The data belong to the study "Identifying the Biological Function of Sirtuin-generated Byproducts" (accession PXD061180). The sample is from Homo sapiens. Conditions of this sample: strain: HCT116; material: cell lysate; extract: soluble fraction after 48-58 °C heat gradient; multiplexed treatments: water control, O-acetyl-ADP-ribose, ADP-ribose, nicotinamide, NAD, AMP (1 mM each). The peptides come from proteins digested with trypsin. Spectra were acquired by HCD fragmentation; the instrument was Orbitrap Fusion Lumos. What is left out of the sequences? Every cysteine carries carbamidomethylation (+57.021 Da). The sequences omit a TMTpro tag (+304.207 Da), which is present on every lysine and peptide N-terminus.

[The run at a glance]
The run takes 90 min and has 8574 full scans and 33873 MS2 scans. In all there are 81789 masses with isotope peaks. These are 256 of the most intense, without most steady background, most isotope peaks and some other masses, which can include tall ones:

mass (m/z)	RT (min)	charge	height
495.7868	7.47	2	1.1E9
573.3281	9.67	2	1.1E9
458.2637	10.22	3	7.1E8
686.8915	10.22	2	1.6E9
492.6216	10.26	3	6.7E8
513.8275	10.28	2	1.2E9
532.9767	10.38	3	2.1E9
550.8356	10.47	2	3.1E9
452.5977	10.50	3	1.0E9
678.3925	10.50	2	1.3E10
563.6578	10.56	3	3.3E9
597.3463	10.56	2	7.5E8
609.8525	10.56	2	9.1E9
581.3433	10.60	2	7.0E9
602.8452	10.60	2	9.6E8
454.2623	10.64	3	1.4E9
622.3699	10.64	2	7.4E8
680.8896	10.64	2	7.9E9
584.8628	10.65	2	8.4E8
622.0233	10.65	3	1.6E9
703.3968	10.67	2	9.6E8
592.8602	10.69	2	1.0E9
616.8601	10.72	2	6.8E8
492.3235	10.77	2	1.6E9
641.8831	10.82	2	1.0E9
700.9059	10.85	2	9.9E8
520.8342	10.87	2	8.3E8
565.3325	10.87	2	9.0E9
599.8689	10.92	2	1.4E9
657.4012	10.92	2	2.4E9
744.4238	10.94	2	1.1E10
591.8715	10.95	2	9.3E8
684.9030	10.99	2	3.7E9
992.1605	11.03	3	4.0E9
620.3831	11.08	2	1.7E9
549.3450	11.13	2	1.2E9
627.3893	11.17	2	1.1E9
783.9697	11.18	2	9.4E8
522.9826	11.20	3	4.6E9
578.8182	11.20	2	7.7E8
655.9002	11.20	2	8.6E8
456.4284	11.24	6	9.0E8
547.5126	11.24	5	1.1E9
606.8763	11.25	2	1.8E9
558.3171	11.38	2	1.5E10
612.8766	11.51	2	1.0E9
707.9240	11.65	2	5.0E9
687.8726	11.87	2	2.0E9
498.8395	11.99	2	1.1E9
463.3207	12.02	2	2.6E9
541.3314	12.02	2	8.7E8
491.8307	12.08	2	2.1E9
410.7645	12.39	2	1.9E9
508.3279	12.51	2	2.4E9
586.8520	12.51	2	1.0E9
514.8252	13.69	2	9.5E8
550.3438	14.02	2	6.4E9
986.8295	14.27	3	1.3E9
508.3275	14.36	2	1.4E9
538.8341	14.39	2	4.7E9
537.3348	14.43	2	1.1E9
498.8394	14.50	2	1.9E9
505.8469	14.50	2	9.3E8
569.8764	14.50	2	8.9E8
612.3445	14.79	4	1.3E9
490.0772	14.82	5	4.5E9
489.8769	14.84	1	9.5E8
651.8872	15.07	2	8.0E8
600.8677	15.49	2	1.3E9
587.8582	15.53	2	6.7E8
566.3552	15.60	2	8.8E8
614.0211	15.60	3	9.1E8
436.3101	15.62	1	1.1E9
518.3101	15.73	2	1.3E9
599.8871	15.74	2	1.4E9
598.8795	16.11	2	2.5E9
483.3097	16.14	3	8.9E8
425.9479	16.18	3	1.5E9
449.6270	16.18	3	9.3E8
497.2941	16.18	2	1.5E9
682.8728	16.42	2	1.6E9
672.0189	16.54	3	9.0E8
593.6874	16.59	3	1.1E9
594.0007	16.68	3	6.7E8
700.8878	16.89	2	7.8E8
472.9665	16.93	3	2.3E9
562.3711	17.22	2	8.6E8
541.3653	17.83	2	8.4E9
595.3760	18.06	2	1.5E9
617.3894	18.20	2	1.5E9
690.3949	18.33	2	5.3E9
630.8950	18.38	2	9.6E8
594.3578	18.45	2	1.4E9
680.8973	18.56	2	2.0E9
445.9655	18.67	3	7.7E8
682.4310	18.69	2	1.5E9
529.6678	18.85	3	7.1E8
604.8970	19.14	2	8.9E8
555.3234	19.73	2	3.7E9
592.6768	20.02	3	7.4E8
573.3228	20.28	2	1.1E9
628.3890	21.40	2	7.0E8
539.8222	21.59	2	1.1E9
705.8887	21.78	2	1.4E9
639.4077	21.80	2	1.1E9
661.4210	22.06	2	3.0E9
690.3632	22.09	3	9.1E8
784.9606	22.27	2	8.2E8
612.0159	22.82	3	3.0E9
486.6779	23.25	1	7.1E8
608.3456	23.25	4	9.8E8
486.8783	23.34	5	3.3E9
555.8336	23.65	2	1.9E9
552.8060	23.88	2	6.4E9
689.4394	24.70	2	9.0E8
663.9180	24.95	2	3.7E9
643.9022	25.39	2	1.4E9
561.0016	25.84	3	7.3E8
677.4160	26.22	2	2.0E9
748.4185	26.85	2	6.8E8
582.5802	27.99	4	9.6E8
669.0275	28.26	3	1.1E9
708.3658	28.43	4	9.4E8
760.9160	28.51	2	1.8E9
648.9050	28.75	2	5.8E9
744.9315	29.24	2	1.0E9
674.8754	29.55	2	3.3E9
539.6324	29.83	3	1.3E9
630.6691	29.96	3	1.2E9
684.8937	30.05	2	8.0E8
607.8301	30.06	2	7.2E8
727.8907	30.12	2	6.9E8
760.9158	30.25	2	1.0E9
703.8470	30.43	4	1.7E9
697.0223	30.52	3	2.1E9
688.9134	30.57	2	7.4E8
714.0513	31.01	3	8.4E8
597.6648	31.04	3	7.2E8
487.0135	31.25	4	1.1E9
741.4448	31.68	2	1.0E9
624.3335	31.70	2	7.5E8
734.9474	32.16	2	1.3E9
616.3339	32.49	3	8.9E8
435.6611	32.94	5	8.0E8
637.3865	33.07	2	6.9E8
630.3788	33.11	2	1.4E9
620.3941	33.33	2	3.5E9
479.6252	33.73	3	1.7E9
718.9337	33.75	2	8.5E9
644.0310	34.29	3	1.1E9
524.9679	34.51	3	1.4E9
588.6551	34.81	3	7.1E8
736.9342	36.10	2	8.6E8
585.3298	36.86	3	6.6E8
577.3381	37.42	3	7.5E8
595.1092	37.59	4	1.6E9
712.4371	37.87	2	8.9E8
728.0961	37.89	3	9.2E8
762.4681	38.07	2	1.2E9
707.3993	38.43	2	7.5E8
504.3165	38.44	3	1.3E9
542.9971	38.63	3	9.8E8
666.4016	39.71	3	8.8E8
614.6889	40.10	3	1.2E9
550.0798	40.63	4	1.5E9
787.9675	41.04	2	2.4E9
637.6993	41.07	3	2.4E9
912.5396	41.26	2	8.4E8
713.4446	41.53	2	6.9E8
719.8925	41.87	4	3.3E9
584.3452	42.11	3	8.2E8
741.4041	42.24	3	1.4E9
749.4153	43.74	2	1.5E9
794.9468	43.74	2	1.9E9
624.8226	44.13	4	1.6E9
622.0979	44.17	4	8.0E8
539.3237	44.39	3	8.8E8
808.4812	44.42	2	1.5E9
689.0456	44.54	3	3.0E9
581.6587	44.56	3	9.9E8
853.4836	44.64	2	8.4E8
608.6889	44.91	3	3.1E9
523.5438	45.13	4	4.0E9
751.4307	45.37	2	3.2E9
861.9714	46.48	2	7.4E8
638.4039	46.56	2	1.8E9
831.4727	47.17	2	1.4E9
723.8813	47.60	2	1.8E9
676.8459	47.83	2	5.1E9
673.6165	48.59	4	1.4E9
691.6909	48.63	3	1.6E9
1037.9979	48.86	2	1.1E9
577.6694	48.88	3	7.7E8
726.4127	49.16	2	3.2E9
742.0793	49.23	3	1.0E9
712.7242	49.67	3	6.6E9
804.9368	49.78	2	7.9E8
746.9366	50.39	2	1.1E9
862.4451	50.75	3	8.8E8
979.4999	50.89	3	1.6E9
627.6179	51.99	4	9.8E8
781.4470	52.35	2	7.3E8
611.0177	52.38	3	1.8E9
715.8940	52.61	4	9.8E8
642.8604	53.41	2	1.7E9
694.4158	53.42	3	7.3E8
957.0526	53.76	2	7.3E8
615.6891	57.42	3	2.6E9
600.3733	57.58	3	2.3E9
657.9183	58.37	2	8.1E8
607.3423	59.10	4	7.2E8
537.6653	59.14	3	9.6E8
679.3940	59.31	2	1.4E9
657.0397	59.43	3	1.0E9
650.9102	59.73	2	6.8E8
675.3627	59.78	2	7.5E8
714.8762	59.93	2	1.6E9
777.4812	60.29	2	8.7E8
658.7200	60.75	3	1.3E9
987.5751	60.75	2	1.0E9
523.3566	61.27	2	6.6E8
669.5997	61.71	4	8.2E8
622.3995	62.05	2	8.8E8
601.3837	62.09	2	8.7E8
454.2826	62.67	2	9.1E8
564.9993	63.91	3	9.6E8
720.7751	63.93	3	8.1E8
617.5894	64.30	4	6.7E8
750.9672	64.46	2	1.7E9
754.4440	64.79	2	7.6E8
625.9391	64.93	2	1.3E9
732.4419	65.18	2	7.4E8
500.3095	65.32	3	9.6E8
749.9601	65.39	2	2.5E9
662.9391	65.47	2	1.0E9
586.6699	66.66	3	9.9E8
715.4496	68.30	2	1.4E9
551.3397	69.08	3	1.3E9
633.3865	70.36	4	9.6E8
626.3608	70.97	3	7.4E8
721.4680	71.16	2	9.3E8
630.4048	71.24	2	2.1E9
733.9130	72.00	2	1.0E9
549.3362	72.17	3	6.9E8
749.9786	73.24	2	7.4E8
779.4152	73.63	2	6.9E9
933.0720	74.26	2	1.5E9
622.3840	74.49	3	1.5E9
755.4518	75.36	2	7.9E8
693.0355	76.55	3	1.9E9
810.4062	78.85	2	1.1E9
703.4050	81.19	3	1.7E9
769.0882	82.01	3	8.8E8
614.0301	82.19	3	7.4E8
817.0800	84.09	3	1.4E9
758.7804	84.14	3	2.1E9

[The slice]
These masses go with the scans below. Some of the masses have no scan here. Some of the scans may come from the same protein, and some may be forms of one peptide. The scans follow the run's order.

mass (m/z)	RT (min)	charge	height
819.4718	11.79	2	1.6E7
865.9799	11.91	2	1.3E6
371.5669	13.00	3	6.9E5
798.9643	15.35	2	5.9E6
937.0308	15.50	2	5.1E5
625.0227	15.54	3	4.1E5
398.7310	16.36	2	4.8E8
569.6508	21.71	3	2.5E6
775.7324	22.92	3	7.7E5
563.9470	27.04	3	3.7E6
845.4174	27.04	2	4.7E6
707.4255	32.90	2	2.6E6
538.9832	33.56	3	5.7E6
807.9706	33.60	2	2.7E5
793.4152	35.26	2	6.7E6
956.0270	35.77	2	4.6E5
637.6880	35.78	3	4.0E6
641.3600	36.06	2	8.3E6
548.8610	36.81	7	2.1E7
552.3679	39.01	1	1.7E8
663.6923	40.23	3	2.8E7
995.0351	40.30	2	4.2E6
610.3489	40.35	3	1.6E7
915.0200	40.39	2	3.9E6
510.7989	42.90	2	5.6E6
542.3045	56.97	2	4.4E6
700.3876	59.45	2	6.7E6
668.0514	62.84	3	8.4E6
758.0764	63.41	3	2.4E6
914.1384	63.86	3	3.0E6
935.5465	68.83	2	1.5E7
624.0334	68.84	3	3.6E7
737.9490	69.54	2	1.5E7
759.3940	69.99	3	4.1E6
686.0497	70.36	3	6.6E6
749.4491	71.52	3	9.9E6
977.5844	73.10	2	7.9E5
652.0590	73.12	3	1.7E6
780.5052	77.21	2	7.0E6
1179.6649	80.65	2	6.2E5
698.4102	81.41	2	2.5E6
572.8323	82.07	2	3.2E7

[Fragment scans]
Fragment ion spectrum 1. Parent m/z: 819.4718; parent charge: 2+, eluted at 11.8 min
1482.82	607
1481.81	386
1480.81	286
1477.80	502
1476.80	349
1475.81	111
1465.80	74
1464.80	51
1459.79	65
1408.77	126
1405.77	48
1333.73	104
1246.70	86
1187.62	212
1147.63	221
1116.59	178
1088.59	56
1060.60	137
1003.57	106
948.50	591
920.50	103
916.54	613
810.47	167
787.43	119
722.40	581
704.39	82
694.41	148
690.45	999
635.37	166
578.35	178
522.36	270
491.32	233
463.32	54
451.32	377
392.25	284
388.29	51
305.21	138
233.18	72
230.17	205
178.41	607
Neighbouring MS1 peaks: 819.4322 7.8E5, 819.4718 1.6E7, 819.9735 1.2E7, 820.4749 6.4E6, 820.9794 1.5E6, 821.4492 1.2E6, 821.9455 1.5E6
Candidate: SVSGSPEPAAK [99%]
Source protein: Serine/arginine repetitive matrix protein 1 (SRRM1, Q8IYB3)
Assigned peaks: 305.21 cleaved tag, 392.25 b1, 451.32 y1, 463.32 a2, 491.32 b2, 522.36 y2, 578.35 b3, 635.37 b4, 690.45 y4, 694.41 a5, 704.39 b5-H2O, 722.40 b5, 810.47 precursor-H2O++, 916.54 y6, 920.50 a7, 948.50 b7, 1003.57 y7, 1060.60 y8, 1088.59 a9, 1116.59 b9, 1147.63 y9, 1187.62 b10, 1246.70 y10

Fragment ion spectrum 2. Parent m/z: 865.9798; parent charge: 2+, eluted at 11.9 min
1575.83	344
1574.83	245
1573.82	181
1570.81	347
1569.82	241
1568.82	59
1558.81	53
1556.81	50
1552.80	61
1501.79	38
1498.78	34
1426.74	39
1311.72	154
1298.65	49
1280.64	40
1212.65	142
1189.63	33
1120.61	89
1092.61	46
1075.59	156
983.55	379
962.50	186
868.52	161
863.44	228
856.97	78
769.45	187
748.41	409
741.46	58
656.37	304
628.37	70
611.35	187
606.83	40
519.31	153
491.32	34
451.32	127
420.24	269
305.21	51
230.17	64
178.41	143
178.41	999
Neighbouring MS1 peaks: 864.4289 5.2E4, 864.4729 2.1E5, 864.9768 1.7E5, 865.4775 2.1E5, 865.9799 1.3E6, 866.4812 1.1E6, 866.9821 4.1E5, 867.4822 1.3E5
Candidate: DVHLVDHCK [99%]
Source protein: Protein O-glucosyltransferase 1 (POGLUT1, Q8NBL1)
Assigned peaks: 305.21 cleaved tag, 420.24 b1, 451.32 y1, 491.32 a2, 519.31 b2, 606.83 y7++, 611.35 y2, 628.37 a3, 656.37 b3, 741.46 a4, 748.41 y3, 769.45 b4, 856.97 precursor-H2O++, 863.44 y4, 868.52 b5, 962.50 y5, 983.55 b6, 1075.59 y6, 1092.61 a7, 1120.61 b7, 1212.65 y7, 1280.64 b8, 1311.72 y8

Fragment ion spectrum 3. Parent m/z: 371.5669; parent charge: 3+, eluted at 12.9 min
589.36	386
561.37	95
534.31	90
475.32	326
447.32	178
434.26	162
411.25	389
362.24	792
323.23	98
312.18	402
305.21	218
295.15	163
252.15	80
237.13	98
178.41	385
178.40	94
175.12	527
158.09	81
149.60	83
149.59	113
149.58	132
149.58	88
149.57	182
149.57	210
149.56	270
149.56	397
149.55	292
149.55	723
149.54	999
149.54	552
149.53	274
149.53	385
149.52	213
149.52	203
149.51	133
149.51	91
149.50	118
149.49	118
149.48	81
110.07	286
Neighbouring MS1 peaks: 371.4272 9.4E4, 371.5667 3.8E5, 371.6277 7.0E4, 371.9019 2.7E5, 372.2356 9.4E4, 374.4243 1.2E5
Candidate: GLNIVHR [99%]
Source protein: Testis-expressed protein 30 (TEX30, Q5JUR7)
Assigned peaks: 110.07 Imm-H, 158.09 y1-NH3, 175.12 y1, 295.15 y2-NH3, 305.21 cleaved tag, 312.18 y2, 362.24 b1, 411.25 y3, 447.32 a2, 475.32 b2, 561.37 a3, 589.36 b3

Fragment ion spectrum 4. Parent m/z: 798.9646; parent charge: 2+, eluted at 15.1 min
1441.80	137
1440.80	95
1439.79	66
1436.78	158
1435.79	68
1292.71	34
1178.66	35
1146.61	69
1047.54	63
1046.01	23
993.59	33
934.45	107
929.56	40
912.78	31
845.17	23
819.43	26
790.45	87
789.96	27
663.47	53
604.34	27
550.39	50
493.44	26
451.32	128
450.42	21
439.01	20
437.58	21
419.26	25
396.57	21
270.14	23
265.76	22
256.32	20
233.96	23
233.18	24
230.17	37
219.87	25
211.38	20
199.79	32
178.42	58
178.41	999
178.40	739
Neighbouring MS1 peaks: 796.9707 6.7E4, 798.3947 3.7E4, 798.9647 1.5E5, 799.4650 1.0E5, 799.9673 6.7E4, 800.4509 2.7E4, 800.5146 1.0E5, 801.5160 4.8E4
Candidate: NGQSQDLVK [99%]
Source protein: Dynamin-binding protein (DNMBP, Q6XZF7)
Assigned peaks: 419.26 b1, 451.32 y1, 550.39 y2, 604.34 b3, 663.47 y3, 789.96 precursor-H2O++, 790.45 precursor-NH3++, 819.43 b5, 934.45 b6, 993.59 y6, 1047.54 b7, 1146.61 b8, 1178.66 y8

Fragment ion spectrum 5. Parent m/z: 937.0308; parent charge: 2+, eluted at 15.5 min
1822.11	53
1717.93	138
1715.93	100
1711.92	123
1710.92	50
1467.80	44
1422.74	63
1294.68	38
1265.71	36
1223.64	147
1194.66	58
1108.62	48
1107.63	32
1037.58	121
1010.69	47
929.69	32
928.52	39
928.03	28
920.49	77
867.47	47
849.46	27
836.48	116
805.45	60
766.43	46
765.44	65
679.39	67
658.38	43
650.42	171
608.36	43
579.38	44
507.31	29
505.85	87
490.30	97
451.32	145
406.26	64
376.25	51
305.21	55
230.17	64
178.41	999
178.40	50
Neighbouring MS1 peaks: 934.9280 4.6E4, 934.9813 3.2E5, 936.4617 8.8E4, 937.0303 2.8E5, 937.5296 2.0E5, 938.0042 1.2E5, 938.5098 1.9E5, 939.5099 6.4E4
Candidate: TTTASTAVADAQK [99%]
Source protein: SAP30-binding protein (SAP30BP, Q9UHR5)
Assigned peaks: 305.21 cleaved tag, 406.26 b1, 451.32 y1, 507.31 b2, 579.38 y2, 608.36 b3, 650.42 y3, 679.39 b4, 765.44 y4, 766.43 b5, 836.48 y5, 849.46 b6-H2O, 867.47 b6, 928.03 precursor-H2O++, 928.52 precursor-NH3++, 1037.58 b8, 1107.63 y8, 1108.62 b9, 1194.66 y9, 1223.64 b10, 1265.71 y10, 1294.68 b11, 1422.74 b12, 1467.80 y12

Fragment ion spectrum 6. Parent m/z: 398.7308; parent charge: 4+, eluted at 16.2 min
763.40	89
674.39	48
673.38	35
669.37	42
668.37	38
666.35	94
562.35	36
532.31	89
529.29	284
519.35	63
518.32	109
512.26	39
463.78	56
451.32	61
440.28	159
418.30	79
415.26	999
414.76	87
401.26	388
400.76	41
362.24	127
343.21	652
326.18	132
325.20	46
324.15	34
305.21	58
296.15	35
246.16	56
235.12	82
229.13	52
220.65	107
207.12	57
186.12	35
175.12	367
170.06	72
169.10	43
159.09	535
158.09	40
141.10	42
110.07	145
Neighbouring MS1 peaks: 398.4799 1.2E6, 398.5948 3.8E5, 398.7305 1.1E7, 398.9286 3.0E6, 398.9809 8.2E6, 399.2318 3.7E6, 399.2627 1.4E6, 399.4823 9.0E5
Candidate: no peptide assigned

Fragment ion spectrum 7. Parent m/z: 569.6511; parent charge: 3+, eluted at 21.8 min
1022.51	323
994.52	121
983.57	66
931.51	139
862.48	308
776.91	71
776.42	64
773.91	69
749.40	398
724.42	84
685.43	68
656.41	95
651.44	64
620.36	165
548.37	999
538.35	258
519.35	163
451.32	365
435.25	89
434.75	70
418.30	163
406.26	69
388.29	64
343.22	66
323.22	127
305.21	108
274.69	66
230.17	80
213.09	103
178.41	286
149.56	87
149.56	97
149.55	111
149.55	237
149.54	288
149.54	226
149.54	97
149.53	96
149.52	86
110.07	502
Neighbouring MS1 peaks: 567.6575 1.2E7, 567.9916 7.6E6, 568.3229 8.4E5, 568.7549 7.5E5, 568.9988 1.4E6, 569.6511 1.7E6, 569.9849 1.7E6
Candidate: ISDELCHPK [99%]
Source protein: Zinc finger MYM-type protein 1 (ZMYM1, Q5SVZ6)
Assigned peaks: 110.07 Imm-H, 274.69 y2++, 305.21 cleaved tag, 343.22 y3++, 418.30 b1, 451.32 y1, 548.37 y2, 620.36 b3, 685.43 y3, 749.40 b4, 862.48 b5, 994.52 a6, 1022.51 b6

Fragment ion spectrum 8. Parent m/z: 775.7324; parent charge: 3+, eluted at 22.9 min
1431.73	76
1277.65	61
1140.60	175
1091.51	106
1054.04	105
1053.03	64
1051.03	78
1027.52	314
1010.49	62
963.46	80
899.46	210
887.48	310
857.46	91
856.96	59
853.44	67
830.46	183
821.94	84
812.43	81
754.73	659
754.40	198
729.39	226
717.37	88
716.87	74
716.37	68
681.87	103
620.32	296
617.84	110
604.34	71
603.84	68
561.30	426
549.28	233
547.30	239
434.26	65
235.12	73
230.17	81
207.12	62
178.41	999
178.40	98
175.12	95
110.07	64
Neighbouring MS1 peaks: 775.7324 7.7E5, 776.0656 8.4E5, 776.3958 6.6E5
Candidate: EDAPIGPHLQSM(+15.99)PSEQIR [99%]
Source protein: Eukaryotic translation initiation factor 3 subunit A (EIF3A, Q14152)
Assigned peaks: 110.07 Imm-H, 175.12 y1, 207.12 PH-CO internal, 235.12 PH internal, 434.26 b1, 549.28 b2, 561.30 b8++, 617.84 b9++, 620.32 b3, 681.87 b10++, 716.87 b11-NH3++, 717.37 b4, 729.39 y6, 754.40 precursor-CH4SO+++, 812.43 y7-CH4SO, 830.46 b5, 853.44 y15++, 887.48 b6, 899.46 y8-CH4SO, 963.46 y8, 1010.49 b16-H2O++, 1027.52 y9-CH4SO, 1091.51 y9, 1140.60 y10-CH4SO, 1277.65 y11-CH4SO, 1431.73 y13-CH4SO

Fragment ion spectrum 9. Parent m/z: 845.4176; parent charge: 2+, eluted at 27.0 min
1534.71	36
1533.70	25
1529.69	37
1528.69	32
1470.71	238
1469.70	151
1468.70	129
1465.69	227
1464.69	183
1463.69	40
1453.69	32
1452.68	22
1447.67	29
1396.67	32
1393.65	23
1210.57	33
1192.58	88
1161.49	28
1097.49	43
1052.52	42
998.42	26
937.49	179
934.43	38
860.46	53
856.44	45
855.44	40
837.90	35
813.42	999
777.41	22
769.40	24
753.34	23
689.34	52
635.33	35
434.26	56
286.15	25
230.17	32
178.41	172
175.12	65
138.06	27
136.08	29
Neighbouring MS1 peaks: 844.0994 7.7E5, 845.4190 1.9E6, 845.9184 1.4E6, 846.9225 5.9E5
Candidate: EGM(+15.99)DMNYIIQR [90%]
Source protein: SAP30-binding protein (SAP30BP, Q9UHR5)
Assigned peaks: 136.08 Imm-Y, 175.12 y1, 286.15 y2-NH3, 434.26 b1, 689.34 b4-CH4SO, 753.34 b4, 813.42 precursor-CH4SO++, 934.43 b6-CH4SO, 937.49 y7, 998.42 b6, 1052.52 y8, 1097.49 b7-CH4SO, 1161.49 b7, 1192.58 y10-CH4SO, 1210.57 b8-CH4SO

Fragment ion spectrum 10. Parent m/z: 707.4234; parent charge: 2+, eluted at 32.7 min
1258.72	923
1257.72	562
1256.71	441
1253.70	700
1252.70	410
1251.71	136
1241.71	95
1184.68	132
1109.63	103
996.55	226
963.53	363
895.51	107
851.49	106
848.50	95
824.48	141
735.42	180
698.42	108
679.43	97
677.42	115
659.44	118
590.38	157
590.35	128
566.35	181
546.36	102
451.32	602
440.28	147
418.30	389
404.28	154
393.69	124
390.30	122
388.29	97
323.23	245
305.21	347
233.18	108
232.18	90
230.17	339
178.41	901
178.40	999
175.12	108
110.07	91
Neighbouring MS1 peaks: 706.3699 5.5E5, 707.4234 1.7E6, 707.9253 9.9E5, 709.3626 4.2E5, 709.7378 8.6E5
Candidate: LTSELDK [99%]
Source protein: Serine/threonine-protein kinase MRCK alpha (CDC42BPA, Q5VT25)
Assigned peaks: 305.21 cleaved tag, 390.30 a1, 418.30 b1, 451.32 y1, 566.35 y2, 679.43 y3, 698.42 precursor-H2O++, 735.42 b4, 848.50 b5, 895.51 y5, 963.53 b6, 996.55 y6

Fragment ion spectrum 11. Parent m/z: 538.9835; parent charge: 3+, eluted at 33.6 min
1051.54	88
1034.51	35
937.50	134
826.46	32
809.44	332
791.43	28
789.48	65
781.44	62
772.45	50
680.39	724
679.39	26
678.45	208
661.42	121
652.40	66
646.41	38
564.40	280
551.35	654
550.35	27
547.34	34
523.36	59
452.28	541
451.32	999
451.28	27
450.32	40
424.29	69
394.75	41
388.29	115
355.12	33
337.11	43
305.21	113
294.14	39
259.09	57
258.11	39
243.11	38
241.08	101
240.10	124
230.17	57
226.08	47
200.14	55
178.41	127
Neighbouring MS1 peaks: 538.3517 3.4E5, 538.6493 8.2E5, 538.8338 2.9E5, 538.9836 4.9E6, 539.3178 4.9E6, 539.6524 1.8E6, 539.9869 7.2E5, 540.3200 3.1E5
Candidate: FVEEQNLK [99%]
Source protein: 6-phosphofructo-2-kinase/fructose-2,6-bisphosphatase 3 (PFKFB3, Q16875)
Assigned peaks: 240.10 EQ-H2O internal, 241.08 EE-H2O internal, 243.11 QN internal, 258.11 EQ internal, 259.09 EE internal, 305.21 cleaved tag, 424.29 a1, 451.32 y1, 452.28 b1, 523.36 a2, 551.35 b2, 564.40 y2, 652.40 a3, 661.42 y3-NH3, 678.45 y3, 680.39 b3, 781.44 a4, 789.48 y4-NH3, 791.43 b4-H2O, 809.44 b4, 937.50 b5, 1034.51 b6-NH3, 1051.54 b6

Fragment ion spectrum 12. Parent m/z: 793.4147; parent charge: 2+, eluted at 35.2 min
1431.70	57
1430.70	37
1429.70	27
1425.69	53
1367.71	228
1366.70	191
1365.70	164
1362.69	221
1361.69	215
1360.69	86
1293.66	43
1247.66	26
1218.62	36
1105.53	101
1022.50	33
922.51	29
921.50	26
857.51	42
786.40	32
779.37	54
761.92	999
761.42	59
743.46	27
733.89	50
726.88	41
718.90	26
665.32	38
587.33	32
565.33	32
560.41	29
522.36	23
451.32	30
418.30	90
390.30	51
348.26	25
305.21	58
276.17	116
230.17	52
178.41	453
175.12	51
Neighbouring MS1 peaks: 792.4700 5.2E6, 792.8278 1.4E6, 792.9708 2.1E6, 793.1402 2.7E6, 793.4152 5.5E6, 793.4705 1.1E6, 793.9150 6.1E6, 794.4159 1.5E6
Candidate: LM(+15.99)IENPYETR [90%]
Source protein: Protein unc-119 homolog B (UNC119B, A6NIH7)
Assigned peaks: 175.12 y1, 276.17 y2, 305.21 cleaved tag, 390.30 a1, 418.30 b1, 565.33 b2, 665.32 y5, 743.46 b4-CH4SO, 761.42 precursor-CH4SO++, 779.37 y6, 857.51 b5-CH4SO, 921.50 b5, 922.51 b5 isotope

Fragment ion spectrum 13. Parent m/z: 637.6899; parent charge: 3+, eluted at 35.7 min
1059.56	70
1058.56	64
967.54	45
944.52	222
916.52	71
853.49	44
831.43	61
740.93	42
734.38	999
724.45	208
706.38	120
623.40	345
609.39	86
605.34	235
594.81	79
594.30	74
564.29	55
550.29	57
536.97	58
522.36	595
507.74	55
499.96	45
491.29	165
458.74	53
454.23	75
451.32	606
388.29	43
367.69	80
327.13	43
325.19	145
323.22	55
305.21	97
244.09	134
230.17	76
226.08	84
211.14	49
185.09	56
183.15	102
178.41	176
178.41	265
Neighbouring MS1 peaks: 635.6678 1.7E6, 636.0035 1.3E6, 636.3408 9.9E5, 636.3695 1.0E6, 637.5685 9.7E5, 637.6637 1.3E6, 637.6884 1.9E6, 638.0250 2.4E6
Candidate: WNEPLNETTAK [99%]
Source protein: Zinc finger MYM-type protein 1 (ZMYM1, Q5SVZ6)
Assigned peaks: 183.15 PL-CO internal, 211.14 PL internal, 226.08 NE-H2O internal, 244.09 NE internal, 305.21 cleaved tag, 325.19 PLN internal, 451.32 y1, 454.23 NEPL internal, 491.29 b1, 522.36 y2, 605.34 b2, 623.40 y3, 706.38 a3, 724.45 y4, 734.38 b3, 831.43 b4, 853.49 y5, 916.52 a5, 944.52 b5, 967.54 y6, 1058.56 b6, 1059.56 b6 isotope

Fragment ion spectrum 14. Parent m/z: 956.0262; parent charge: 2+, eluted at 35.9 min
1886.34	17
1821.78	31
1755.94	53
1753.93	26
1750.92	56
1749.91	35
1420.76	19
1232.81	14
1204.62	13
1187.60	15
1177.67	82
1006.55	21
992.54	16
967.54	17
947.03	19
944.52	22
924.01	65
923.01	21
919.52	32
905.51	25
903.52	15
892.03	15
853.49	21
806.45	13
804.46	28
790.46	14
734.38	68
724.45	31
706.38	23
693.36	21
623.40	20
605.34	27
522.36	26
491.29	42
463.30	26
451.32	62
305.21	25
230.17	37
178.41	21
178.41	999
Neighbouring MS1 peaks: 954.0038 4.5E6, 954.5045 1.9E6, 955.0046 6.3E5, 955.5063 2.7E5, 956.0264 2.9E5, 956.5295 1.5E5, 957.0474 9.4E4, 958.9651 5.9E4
Same neutral mass as scan 13, at another charge and at about the same time. Recurring here: that scan's b3, b5, y1, y2, y3, y4, y5 and y6.
Candidate: WNEPLNETTAK [99%]
Source protein: Zinc finger MYM-type protein 1 (ZMYM1, Q5SVZ6)
Assigned peaks: 305.21 cleaved tag, 451.32 y1, 463.30 a1, 491.29 b1, 522.36 y2, 605.34 b2, 623.40 y3, 706.38 a3, 724.45 y4, 734.38 b3, 853.49 y5, 944.52 b5, 947.03 precursor-H2O++, 967.54 y6, 1177.67 y8, 1187.60 b7, 1420.76 y10

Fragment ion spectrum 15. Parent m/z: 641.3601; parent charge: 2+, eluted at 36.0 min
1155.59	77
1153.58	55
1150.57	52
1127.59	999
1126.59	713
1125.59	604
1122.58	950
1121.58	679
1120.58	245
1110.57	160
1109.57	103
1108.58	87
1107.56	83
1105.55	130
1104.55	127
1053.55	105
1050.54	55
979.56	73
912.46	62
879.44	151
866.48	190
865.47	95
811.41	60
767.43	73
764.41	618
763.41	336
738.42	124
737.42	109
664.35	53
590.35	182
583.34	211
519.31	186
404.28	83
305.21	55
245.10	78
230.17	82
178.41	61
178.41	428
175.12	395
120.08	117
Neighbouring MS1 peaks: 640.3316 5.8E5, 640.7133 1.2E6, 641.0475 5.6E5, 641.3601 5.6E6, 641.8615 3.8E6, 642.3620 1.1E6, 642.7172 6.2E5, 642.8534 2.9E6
Candidate: VDAFQLER [99%]
Source protein: Eukaryotic translation initiation factor 3 subunit A (EIF3A, Q14152)
Assigned peaks: 120.08 Imm-F, 175.12 y1, 305.21 cleaved tag, 404.28 b1, 519.31 b2, 590.35 b3, 737.42 b4, 763.41 y6, 865.47 b5

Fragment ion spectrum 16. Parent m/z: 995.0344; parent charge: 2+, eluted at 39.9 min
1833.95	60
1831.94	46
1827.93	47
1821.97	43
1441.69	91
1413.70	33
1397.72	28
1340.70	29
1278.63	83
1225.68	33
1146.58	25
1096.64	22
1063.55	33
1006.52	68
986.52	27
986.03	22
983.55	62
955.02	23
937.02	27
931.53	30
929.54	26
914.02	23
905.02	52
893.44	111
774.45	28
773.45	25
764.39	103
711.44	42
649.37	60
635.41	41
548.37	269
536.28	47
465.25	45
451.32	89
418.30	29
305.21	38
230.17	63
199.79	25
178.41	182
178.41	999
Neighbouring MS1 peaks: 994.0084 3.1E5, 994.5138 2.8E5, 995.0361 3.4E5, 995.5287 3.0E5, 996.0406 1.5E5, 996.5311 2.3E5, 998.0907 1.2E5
Candidate: CAIDELGTNYPK [99%]
Source protein: SAP30-binding protein (SAP30BP, Q9UHR5)
Assigned peaks: 305.21 cleaved tag, 451.32 y1, 465.25 b1, 536.28 b2, 548.37 y2, 649.37 b3, 711.44 y3, 764.39 b4, 893.44 b5, 983.55 y6, 986.03 precursor-H2O++, 986.52 precursor-NH3++, 1006.52 b6, 1063.55 b7, 1096.64 y7, 1146.58 b8-H2O, 1225.68 y8, 1278.63 b9, 1340.70 y9, 1413.70 a10, 1441.69 b10

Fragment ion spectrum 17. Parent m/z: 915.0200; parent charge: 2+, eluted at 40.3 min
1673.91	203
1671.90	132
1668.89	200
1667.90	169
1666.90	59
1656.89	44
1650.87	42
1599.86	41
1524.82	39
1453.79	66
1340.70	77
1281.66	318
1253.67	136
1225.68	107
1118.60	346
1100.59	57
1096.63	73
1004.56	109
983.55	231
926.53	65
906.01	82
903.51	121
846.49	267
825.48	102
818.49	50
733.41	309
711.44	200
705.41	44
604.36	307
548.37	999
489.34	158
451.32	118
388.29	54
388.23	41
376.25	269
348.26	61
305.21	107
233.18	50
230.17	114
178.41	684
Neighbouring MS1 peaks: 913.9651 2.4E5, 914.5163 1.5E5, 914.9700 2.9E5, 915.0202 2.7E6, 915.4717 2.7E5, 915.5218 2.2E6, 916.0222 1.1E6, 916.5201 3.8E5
Against scan 16, the neutral mass is about 160.03 Da lighter. The peaks in common include scan 16's y1, y2, y3, y6, y7, y8 and y9. Shifted by that mass: that scan's b2 to 376.25 (b1 here), b3 to 489.34 (b2 here), b4 to 604.36 (b3 here), b5 to 733.41 (b4 here), b6 to 846.49 (b5 here).
Candidate: AIDELGTNYPK [99%]
Source protein: SAP30-binding protein (SAP30BP, Q9UHR5)
Assigned peaks: 305.21 cleaved tag, 348.26 a1, 376.25 b1, 451.32 y1, 489.34 b2, 548.37 y2, 604.36 b3, 705.41 a4, 711.44 y3, 733.41 b4, 818.49 a5, 825.48 y4, 846.49 b5, 903.51 b6, 906.01 precursor-H2O++, 926.53 y5, 983.55 y6, 1004.56 b7, 1096.63 y7, 1100.59 b8-H2O, 1118.60 b8, 1225.68 y8, 1253.67 a9, 1281.66 b9, 1340.70 y9, 1453.79 y10

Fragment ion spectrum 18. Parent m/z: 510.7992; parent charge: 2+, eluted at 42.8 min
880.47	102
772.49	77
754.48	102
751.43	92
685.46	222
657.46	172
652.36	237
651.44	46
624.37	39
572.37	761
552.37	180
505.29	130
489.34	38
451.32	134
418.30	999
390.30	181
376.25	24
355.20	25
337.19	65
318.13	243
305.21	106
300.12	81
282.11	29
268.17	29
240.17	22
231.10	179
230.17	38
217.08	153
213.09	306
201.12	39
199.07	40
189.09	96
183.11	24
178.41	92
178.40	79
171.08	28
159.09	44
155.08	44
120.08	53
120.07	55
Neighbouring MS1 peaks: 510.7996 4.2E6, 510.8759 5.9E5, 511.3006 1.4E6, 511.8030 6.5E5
Candidate: LPGISET [98%]
Source protein: Succinate dehydrogenase [ubiquinone] flavoprotein subunit, mitochondrial (SDHA, P31040)
Assigned peaks: 120.07 y1, 155.08 PG internal, 183.11 IS-H2O internal, 189.09 SE-CO internal, 199.07 SE-H2O internal, 201.12 IS internal, 217.08 SE internal, 231.10 y2-H2O, 268.17 PGI internal, 305.21 cleaved tag, 318.13 y3-H2O, 355.20 PGIS internal, 390.30 a1, 418.30 b1, 572.37 b3, 657.46 a4, 685.46 b4, 754.48 b5-H2O, 772.49 b5

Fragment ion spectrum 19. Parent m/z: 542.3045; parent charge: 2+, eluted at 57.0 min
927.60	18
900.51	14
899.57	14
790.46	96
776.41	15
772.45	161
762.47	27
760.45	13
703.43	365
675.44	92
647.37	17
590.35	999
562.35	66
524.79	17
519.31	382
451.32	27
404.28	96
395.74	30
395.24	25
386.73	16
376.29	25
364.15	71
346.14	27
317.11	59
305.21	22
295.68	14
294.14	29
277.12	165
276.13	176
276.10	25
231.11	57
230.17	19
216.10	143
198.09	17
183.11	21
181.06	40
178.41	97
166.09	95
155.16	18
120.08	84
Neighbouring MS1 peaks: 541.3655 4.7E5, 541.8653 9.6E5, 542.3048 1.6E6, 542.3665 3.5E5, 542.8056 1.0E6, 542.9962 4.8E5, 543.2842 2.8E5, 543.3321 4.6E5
Candidate: unknown

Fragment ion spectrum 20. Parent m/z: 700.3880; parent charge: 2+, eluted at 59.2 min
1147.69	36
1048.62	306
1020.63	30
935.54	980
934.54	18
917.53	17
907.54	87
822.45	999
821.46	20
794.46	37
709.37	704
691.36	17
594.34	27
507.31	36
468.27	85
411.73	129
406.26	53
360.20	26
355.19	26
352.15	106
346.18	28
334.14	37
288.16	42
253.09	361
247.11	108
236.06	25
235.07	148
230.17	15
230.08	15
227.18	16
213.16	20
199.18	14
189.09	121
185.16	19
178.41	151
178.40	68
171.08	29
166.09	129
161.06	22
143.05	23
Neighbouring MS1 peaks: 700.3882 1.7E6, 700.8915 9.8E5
Candidate: TTSDLLLVM(+15.99)S [99%]
Source protein: UTP--glucose-1-phosphate uridylyltransferase (UGP2, Q16851)
Assigned peaks: 185.16 LV-CO internal, 189.09 y2-CH4SO, 199.18 LL-CO internal, 213.16 LV internal, 227.18 LL internal, 235.07 y2-H2O, 247.11 VM(+15.99) internal, 253.09 y2, 288.16 y3-CH4SO, 334.14 y3-H2O, 352.15 y3, 360.20 LVM(+15.99) internal, 406.26 b1, 507.31 b2, 594.34 b3, 691.36 b4-H2O, 709.37 b4, 794.46 a5, 822.45 b5, 907.54 a6, 917.53 b6-H2O, 935.54 b6, 1020.63 a7, 1048.62 b7, 1147.69 b8

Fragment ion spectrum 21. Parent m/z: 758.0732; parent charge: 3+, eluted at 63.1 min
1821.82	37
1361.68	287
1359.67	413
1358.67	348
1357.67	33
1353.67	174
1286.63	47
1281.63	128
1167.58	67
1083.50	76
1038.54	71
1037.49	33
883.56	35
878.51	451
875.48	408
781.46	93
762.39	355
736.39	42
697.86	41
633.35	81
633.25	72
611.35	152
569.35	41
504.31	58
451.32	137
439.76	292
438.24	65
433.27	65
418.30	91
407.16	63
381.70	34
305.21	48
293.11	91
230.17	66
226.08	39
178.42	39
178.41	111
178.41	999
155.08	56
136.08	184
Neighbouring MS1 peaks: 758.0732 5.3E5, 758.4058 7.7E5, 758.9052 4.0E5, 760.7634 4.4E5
Candidate: QAEEIYENIPGLCK [99%]
Source protein: Ran-binding protein 6 (RANBP6, O60518)
Assigned peaks: 136.08 Imm-Y, 155.08 PG internal, 293.11 YE internal, 305.21 cleaved tag, 407.16 YEN internal, 433.27 b1, 439.76 y5++, 451.32 y1, 504.31 b2, 611.35 y2, 633.35 b3, 762.39 b4, 781.46 y4, 875.48 b5, 878.51 y5, 1038.54 b6, 1167.58 b7, 1281.63 b8

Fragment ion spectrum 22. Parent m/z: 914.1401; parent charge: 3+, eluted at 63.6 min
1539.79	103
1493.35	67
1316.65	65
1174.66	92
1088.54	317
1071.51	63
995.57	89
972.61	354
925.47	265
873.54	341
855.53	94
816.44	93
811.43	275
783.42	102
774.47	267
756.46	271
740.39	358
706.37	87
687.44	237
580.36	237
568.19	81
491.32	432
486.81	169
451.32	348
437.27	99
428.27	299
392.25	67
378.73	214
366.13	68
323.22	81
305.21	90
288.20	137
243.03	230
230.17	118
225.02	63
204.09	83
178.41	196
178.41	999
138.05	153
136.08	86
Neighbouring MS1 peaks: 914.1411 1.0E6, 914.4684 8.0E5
Candidate: SVPVSVVSDSYDIYNACEK [99%]
Source protein: Nicotinamide phosphoribosyltransferase (NAMPT, P43490)
Assigned peaks: 136.08 Imm-Y, 305.21 cleaved tag, 366.13 DSY internal, 392.25 b1, 451.32 y1, 491.32 b2, 580.36 y2, 687.44 b4, 740.39 y3, 756.46 b5-H2O, 774.47 b5, 811.43 y4, 855.53 b6-H2O, 873.54 b6, 925.47 y5, 972.61 b7, 1071.51 y6-NH3, 1088.54 y6, 1174.66 b9, 1316.65 y8, 1539.79 b12

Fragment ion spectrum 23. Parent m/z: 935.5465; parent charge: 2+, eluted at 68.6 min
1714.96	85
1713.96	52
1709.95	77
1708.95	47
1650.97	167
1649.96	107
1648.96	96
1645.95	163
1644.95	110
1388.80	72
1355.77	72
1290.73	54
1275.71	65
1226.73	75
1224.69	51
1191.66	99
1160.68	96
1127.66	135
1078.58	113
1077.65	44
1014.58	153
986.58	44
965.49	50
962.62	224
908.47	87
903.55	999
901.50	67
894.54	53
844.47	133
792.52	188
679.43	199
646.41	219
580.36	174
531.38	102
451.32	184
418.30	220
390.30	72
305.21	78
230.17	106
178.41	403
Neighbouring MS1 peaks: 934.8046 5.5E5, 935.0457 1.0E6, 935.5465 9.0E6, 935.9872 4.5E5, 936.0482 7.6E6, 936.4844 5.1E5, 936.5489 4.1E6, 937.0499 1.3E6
Candidate: LLDM(+15.99)DGIIVEK [99%]
Source protein: Eukaryotic translation initiation factor 3 subunit A (EIF3A, Q14152)
Assigned peaks: 305.21 cleaved tag, 390.30 a1, 418.30 b1, 451.32 y1, 531.38 b2, 580.36 y2, 646.41 b3, 679.43 y3, 792.52 y4, 844.47 b5-CH4SO, 901.50 b6-CH4SO, 903.55 precursor-CH4SO++, 908.47 b5, 962.62 y6, 965.49 b6, 1014.58 b7-CH4SO, 1077.65 y7, 1078.58 b7, 1127.66 b8-CH4SO, 1160.68 y8-CH4SO, 1191.66 b8, 1224.69 y8, 1226.73 b9-CH4SO, 1275.71 y9-CH4SO, 1290.73 b9, 1355.77 b10-CH4SO, 1388.80 y10-CH4SO

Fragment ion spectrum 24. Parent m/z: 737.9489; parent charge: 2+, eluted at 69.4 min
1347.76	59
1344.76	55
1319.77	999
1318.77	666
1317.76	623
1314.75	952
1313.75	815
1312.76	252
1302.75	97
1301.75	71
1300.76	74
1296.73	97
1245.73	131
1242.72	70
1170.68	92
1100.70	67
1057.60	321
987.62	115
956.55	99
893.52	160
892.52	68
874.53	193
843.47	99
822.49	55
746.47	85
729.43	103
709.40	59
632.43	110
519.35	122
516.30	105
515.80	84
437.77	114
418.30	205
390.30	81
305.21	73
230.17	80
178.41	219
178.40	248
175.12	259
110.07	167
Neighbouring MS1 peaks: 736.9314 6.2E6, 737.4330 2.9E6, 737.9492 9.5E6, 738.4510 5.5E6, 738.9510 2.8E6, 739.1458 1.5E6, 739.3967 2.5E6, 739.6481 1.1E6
Candidate: LTINQLLAER [99%]
Source protein: Inter-alpha-trypsin inhibitor heavy chain H2 (ITIH2, P19823)
Assigned peaks: 175.12 y1, 305.21 cleaved tag, 390.30 a1, 418.30 b1, 519.35 b2, 632.43 b3, 729.43 y6, 746.47 b4, 843.47 y7, 874.53 b5, 956.55 y8, 987.62 b6, 1057.60 y9, 1100.70 b7

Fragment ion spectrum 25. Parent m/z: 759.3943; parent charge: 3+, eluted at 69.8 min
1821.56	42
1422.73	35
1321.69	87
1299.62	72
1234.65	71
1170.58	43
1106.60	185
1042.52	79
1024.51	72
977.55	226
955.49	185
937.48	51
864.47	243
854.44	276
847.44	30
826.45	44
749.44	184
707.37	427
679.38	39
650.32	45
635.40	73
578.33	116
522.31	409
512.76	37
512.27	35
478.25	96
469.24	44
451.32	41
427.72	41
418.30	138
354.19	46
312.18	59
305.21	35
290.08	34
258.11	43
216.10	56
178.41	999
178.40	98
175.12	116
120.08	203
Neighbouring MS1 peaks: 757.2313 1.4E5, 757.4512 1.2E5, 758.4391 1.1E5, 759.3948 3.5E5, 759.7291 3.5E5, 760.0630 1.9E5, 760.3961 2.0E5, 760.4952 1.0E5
Candidate: ICEFTSQELDNLPLHR [99%]
Source protein: Dynamin-binding protein (DNMBP, Q6XZF7)
Assigned peaks: 120.08 Imm-F, 175.12 y1, 216.10 SQ internal, 258.11 QE internal, 290.08 CE internal, 305.21 cleaved tag, 312.18 y2, 418.30 b1, 522.31 y4, 578.33 b2, 635.40 y5, 679.38 a3, 707.37 b3, 749.44 y6, 826.45 a4, 847.44 y7-NH3, 854.44 b4, 864.47 y7, 937.48 b5-H2O, 955.49 b5, 977.55 y8, 1024.51 b6-H2O, 1042.52 b6, 1106.60 y9, 1170.58 b7, 1234.65 y10, 1299.62 b8, 1321.69 y11, 1422.73 y12

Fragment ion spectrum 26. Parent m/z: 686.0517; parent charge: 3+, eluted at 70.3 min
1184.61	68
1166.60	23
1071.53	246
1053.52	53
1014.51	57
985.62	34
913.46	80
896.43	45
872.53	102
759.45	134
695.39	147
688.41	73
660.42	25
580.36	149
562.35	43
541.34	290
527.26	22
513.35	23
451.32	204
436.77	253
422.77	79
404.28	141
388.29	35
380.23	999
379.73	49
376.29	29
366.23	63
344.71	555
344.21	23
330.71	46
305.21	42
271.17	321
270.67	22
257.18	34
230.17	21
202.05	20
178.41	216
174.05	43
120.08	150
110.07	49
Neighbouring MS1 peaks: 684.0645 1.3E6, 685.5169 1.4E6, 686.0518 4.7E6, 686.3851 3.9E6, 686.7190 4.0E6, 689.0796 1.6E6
Candidate: VHFALLGTW(+31.99)DEK [90%]
Source protein: Oxysterol-binding protein 1 (OSBP, P22059)
Assigned peaks: 110.07 Imm-H, 120.08 Imm-F, 271.17 b2++, 305.21 cleaved tag, 344.71 b3++, 376.29 a1, 380.23 b4++, 404.28 b1, 436.77 b5++, 451.32 y1, 513.35 a2, 527.26 y6-H2O++, 541.34 b2, 562.35 y2-H2O, 580.36 y2, 660.42 a3, 688.41 b3, 695.39 y3, 759.45 b4, 872.53 b5, 896.43 y4-NH3, 913.46 y4, 985.62 b6, 1014.51 y5, 1053.52 y6-H2O, 1071.53 y6, 1166.60 y7-H2O, 1184.61 y7

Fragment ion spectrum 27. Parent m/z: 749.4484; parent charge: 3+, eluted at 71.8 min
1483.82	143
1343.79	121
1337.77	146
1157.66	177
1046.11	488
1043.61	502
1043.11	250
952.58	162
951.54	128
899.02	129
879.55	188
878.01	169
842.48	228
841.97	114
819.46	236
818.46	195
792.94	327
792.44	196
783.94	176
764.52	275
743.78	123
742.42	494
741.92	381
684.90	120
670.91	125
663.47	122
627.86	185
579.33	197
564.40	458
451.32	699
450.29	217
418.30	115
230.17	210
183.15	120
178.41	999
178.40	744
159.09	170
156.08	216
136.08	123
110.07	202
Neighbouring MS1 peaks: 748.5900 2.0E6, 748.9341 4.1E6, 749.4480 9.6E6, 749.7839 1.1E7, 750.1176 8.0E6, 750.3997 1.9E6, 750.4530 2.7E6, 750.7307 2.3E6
Candidate: IIRPDSGNPLDTVLK [99%]
Source protein: Nicotinamide phosphoribosyltransferase (NAMPT, P43490)
Assigned peaks: 418.30 b1, 450.29 b5++, 451.32 y1, 564.40 y2, 579.33 b8++, 627.86 b9++, 663.47 y3, 741.92 b11++, 742.42 b11++ isotope, 743.78 precursor-NH3+++, 764.52 y4, 792.44 b12++, 792.94 b12++ isotope, 841.97 b13++, 842.48 b13++ isotope, 879.55 y5, 1157.66 b8

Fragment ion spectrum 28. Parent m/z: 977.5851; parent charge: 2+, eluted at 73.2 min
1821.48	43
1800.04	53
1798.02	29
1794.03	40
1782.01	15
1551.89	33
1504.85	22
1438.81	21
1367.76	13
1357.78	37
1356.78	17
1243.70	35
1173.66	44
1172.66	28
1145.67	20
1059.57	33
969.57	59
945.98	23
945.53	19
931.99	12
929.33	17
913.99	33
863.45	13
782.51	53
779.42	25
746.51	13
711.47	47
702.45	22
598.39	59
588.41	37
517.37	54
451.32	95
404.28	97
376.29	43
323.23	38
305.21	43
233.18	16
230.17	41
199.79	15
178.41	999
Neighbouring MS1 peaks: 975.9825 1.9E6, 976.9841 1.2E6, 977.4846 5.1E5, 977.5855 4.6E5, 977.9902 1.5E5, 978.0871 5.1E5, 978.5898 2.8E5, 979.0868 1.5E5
Candidate: VLANENNIALFK [99%]
Source protein: Ran-binding protein 6 (RANBP6, O60518)
Assigned peaks: 305.21 cleaved tag, 376.29 a1, 404.28 b1, 451.32 y1, 517.37 b2, 588.41 b3, 598.39 y2, 702.45 b4, 711.47 y3, 782.51 y4, 945.53 b6, 1059.57 b7, 1172.66 b8, 1243.70 b9, 1356.78 b10

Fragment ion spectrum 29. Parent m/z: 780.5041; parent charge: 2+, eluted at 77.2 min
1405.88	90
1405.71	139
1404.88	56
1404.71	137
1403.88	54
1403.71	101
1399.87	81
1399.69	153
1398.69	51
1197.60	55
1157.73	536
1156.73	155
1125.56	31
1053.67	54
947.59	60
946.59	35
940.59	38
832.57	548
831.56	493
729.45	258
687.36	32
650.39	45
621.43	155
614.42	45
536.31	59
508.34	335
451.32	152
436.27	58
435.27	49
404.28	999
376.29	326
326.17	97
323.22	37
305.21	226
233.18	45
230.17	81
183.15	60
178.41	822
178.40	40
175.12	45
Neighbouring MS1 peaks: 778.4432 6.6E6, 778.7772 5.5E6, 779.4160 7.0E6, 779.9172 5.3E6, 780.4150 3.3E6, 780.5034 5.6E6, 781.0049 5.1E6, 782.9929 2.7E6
Candidate: VPLDPLIGK [99%]
Source protein: Cytosolic Fe-S cluster assembly factor NUBP1 (NUBP1, P53384)
Assigned peaks: 305.21 cleaved tag, 326.17 PLD internal, 376.29 a1, 404.28 b1, 451.32 y1, 508.34 y2, 536.31 PLDPL internal, 614.42 b3, 621.43 y3, 729.45 b4, 831.56 y5, 946.59 y6, 1156.73 y8

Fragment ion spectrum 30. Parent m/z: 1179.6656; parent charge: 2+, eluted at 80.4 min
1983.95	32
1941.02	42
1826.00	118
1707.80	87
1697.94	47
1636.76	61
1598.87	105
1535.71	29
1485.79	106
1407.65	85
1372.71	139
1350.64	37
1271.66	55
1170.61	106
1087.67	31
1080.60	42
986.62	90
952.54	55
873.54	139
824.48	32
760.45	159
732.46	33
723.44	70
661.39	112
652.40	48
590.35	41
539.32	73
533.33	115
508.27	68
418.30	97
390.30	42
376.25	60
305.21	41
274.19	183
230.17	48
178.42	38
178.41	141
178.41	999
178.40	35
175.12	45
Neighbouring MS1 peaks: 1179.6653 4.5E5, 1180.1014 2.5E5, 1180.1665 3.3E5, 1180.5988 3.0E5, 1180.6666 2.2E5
Candidate: IDGAVIITTPQEVSLQDVR [99%]
Source protein: Cytosolic Fe-S cluster assembly factor NUBP1 (NUBP1, P53384)
Assigned peaks: 175.12 y1, 274.19 y2, 305.21 cleaved tag, 390.30 a1, 418.30 b1, 533.33 b2, 590.35 b3, 661.39 b4, 732.46 a5, 760.45 b5, 873.54 b6, 986.62 b7, 1087.67 b8, 1170.61 y10, 1271.66 y11, 1372.71 y12, 1485.79 y13, 1598.87 y14, 1697.94 y15, 1826.00 y17, 1941.02 y18

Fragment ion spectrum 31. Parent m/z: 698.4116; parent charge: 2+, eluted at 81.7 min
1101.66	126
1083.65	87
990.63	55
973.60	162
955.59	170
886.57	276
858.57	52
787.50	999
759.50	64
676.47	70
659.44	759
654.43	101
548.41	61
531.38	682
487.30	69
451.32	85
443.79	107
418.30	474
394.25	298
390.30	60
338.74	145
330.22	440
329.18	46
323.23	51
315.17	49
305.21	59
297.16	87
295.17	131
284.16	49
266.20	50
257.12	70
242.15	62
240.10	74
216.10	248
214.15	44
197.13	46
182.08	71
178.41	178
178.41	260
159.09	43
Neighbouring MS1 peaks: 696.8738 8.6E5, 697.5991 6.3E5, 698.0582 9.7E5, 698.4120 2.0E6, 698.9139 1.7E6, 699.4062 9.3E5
Candidate: LLQQVSQIY [99%]
Source protein: Eukaryotic translation initiation factor 3 subunit A (EIF3A, Q14152)
Assigned peaks: 182.08 y1, 214.15 LQ-CO internal, 216.10 SQ internal, 242.15 LQ internal, 257.12 QQ internal, 295.17 y2, 297.16 QVS-H2O internal, 305.21 cleaved tag, 315.17 QVS internal, 329.18 SQI internal, 390.30 a1, 418.30 b1, 531.38 b2, 659.44 b3, 759.50 a4, 787.50 b4, 858.57 a5, 886.57 b5, 955.59 b6-H2O, 973.60 b6, 1083.65 b7-H2O, 1101.66 b7

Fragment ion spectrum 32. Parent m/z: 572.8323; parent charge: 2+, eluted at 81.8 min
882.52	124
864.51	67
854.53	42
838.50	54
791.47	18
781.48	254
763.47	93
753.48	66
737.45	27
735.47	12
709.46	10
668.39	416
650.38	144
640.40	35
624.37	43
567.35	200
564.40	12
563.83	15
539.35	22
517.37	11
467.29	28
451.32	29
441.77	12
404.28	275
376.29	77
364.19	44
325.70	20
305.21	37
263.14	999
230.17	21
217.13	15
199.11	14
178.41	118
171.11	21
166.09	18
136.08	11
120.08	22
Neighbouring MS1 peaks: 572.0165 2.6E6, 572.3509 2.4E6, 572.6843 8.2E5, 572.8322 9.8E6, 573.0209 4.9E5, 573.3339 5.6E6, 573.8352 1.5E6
Candidate: VYTLTPF [99%]
Source protein: Beta-arrestin-1 (ARRB1, P49407)
Assigned peaks: 120.08 Imm-F, 136.08 Imm-Y, 166.09 y1, 171.11 TP-CO internal, 199.11 TP internal, 263.14 y2, 305.21 cleaved tag, 364.19 y3, 376.29 a1, 404.28 b1, 539.35 a2, 563.83 precursor-H2O++, 567.35 b2, 640.40 a3, 650.38 b3-H2O, 668.39 b3, 753.48 a4, 763.47 b4-H2O, 781.48 b4, 854.53 a5, 864.51 b5-H2O, 882.52 b5

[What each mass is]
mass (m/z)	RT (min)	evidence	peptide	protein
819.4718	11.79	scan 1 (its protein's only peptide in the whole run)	SVSGSPEPAAK	SRRM1 (rests on one peptide)
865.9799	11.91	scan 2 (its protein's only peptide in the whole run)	DVHLVDHCK	POGLUT1 (rests on one peptide)
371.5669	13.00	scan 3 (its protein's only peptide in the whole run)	GLNIVHR	TEX30 (rests on one peptide)
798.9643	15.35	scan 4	NGQSQDLVK	DNMBP
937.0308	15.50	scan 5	TTTASTAVADAQK	SAP30BP
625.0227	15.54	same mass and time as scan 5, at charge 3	TTTASTAVADAQK	SAP30BP
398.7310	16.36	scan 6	not assigned	-
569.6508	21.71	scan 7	ISDELCHPK	ZMYM1
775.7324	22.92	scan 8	EDAPIGPHLQSM(+15.99)PSEQIR	EIF3A
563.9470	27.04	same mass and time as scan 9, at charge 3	EGM(+15.99)DMNYIIQR	SAP30BP
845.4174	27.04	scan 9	EGM(+15.99)DMNYIIQR	SAP30BP
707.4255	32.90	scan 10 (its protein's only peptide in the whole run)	LTSELDK	CDC42BPA (rests on one peptide)
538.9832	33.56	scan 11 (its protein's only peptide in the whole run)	FVEEQNLK	PFKFB3 (rests on one peptide)
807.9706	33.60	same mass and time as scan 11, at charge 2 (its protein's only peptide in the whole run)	FVEEQNLK	PFKFB3 (rests on one peptide)
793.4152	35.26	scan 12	LM(+15.99)IENPYETR	UNC119B
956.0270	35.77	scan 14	WNEPLNETTAK	ZMYM1
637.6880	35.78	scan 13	WNEPLNETTAK	ZMYM1
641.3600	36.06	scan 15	VDAFQLER	EIF3A
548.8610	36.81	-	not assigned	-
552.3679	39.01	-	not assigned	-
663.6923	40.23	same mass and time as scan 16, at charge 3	CAIDELGTNYPK	SAP30BP
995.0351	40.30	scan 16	CAIDELGTNYPK	SAP30BP
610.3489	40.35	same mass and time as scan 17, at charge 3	AIDELGTNYPK	SAP30BP
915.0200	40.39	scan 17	AIDELGTNYPK	SAP30BP
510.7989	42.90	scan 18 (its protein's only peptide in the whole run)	LPGISET	SDHA (rests on one peptide)
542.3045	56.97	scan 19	not assigned	-
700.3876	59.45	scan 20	TTSDLLLVM(+15.99)S	UGP2
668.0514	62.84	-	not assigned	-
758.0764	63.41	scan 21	QAEEIYENIPGLCK	RANBP6
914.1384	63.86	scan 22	SVPVSVVSDSYDIYNACEK	NAMPT
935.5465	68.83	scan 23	LLDM(+15.99)DGIIVEK	EIF3A
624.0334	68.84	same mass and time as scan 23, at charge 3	LLDM(+15.99)DGIIVEK	EIF3A
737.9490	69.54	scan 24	LTINQLLAER	ITIH2
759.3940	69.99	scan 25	ICEFTSQELDNLPLHR	DNMBP
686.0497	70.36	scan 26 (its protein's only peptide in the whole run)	VHFALLGTW(+31.99)DEK	OSBP (rests on one peptide)
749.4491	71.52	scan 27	IIRPDSGNPLDTVLK	NAMPT
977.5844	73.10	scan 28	VLANENNIALFK	RANBP6
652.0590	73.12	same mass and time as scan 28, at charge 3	VLANENNIALFK	RANBP6
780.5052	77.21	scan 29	VPLDPLIGK	NUBP1
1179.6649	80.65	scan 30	IDGAVIITTPQEVSLQDVR	NUBP1
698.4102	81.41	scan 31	LLQQVSQIY	EIF3A
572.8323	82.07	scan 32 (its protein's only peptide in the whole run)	VYTLTPF	ARRB1 (rests on one peptide)

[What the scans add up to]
- Scans 4 and 25: 2 peptides of Dynamin-binding protein (DNMBP, Q6XZF7). These scans cover residues 74-89 and 1483-1491 of its 1577 residues.
- Scans 5, 9, 16 and 17: 4 peptides of SAP30-binding protein (SAP30BP, Q9UHR5). These scans cover residues 145-155, 172-183 and 240-252 of its 308 residues.
- Scans 7, 13 and 14: 2 peptides of Zinc finger MYM-type protein 1 (ZMYM1, Q5SVZ6). These scans cover residues 433-441 and 1001-1011 of its 1142 residues.
- Scans 8, 15, 23 and 31: 4 peptides of Eukaryotic translation initiation factor 3 subunit A (EIF3A, Q14152). These scans cover residues 341-351, 439-447, 462-469 and 503-520 of its 1382 residues.
- Scans 21 and 28: 2 peptides of Ran-binding protein 6 (RANBP6, O60518). These scans cover residues 36-49 and 209-220 of its 1105 residues.
- Scans 22 and 27: 2 peptides of Nicotinamide phosphoribosyltransferase (NAMPT, P43490). These scans cover residues 271-289 and 309-323 of its 491 residues.
- Scans 29 and 30: 2 peptides of Cytosolic Fe-S cluster assembly factor NUBP1 (NUBP1, P53384). These scans cover residues 192-210 and 267-275 of its 320 residues.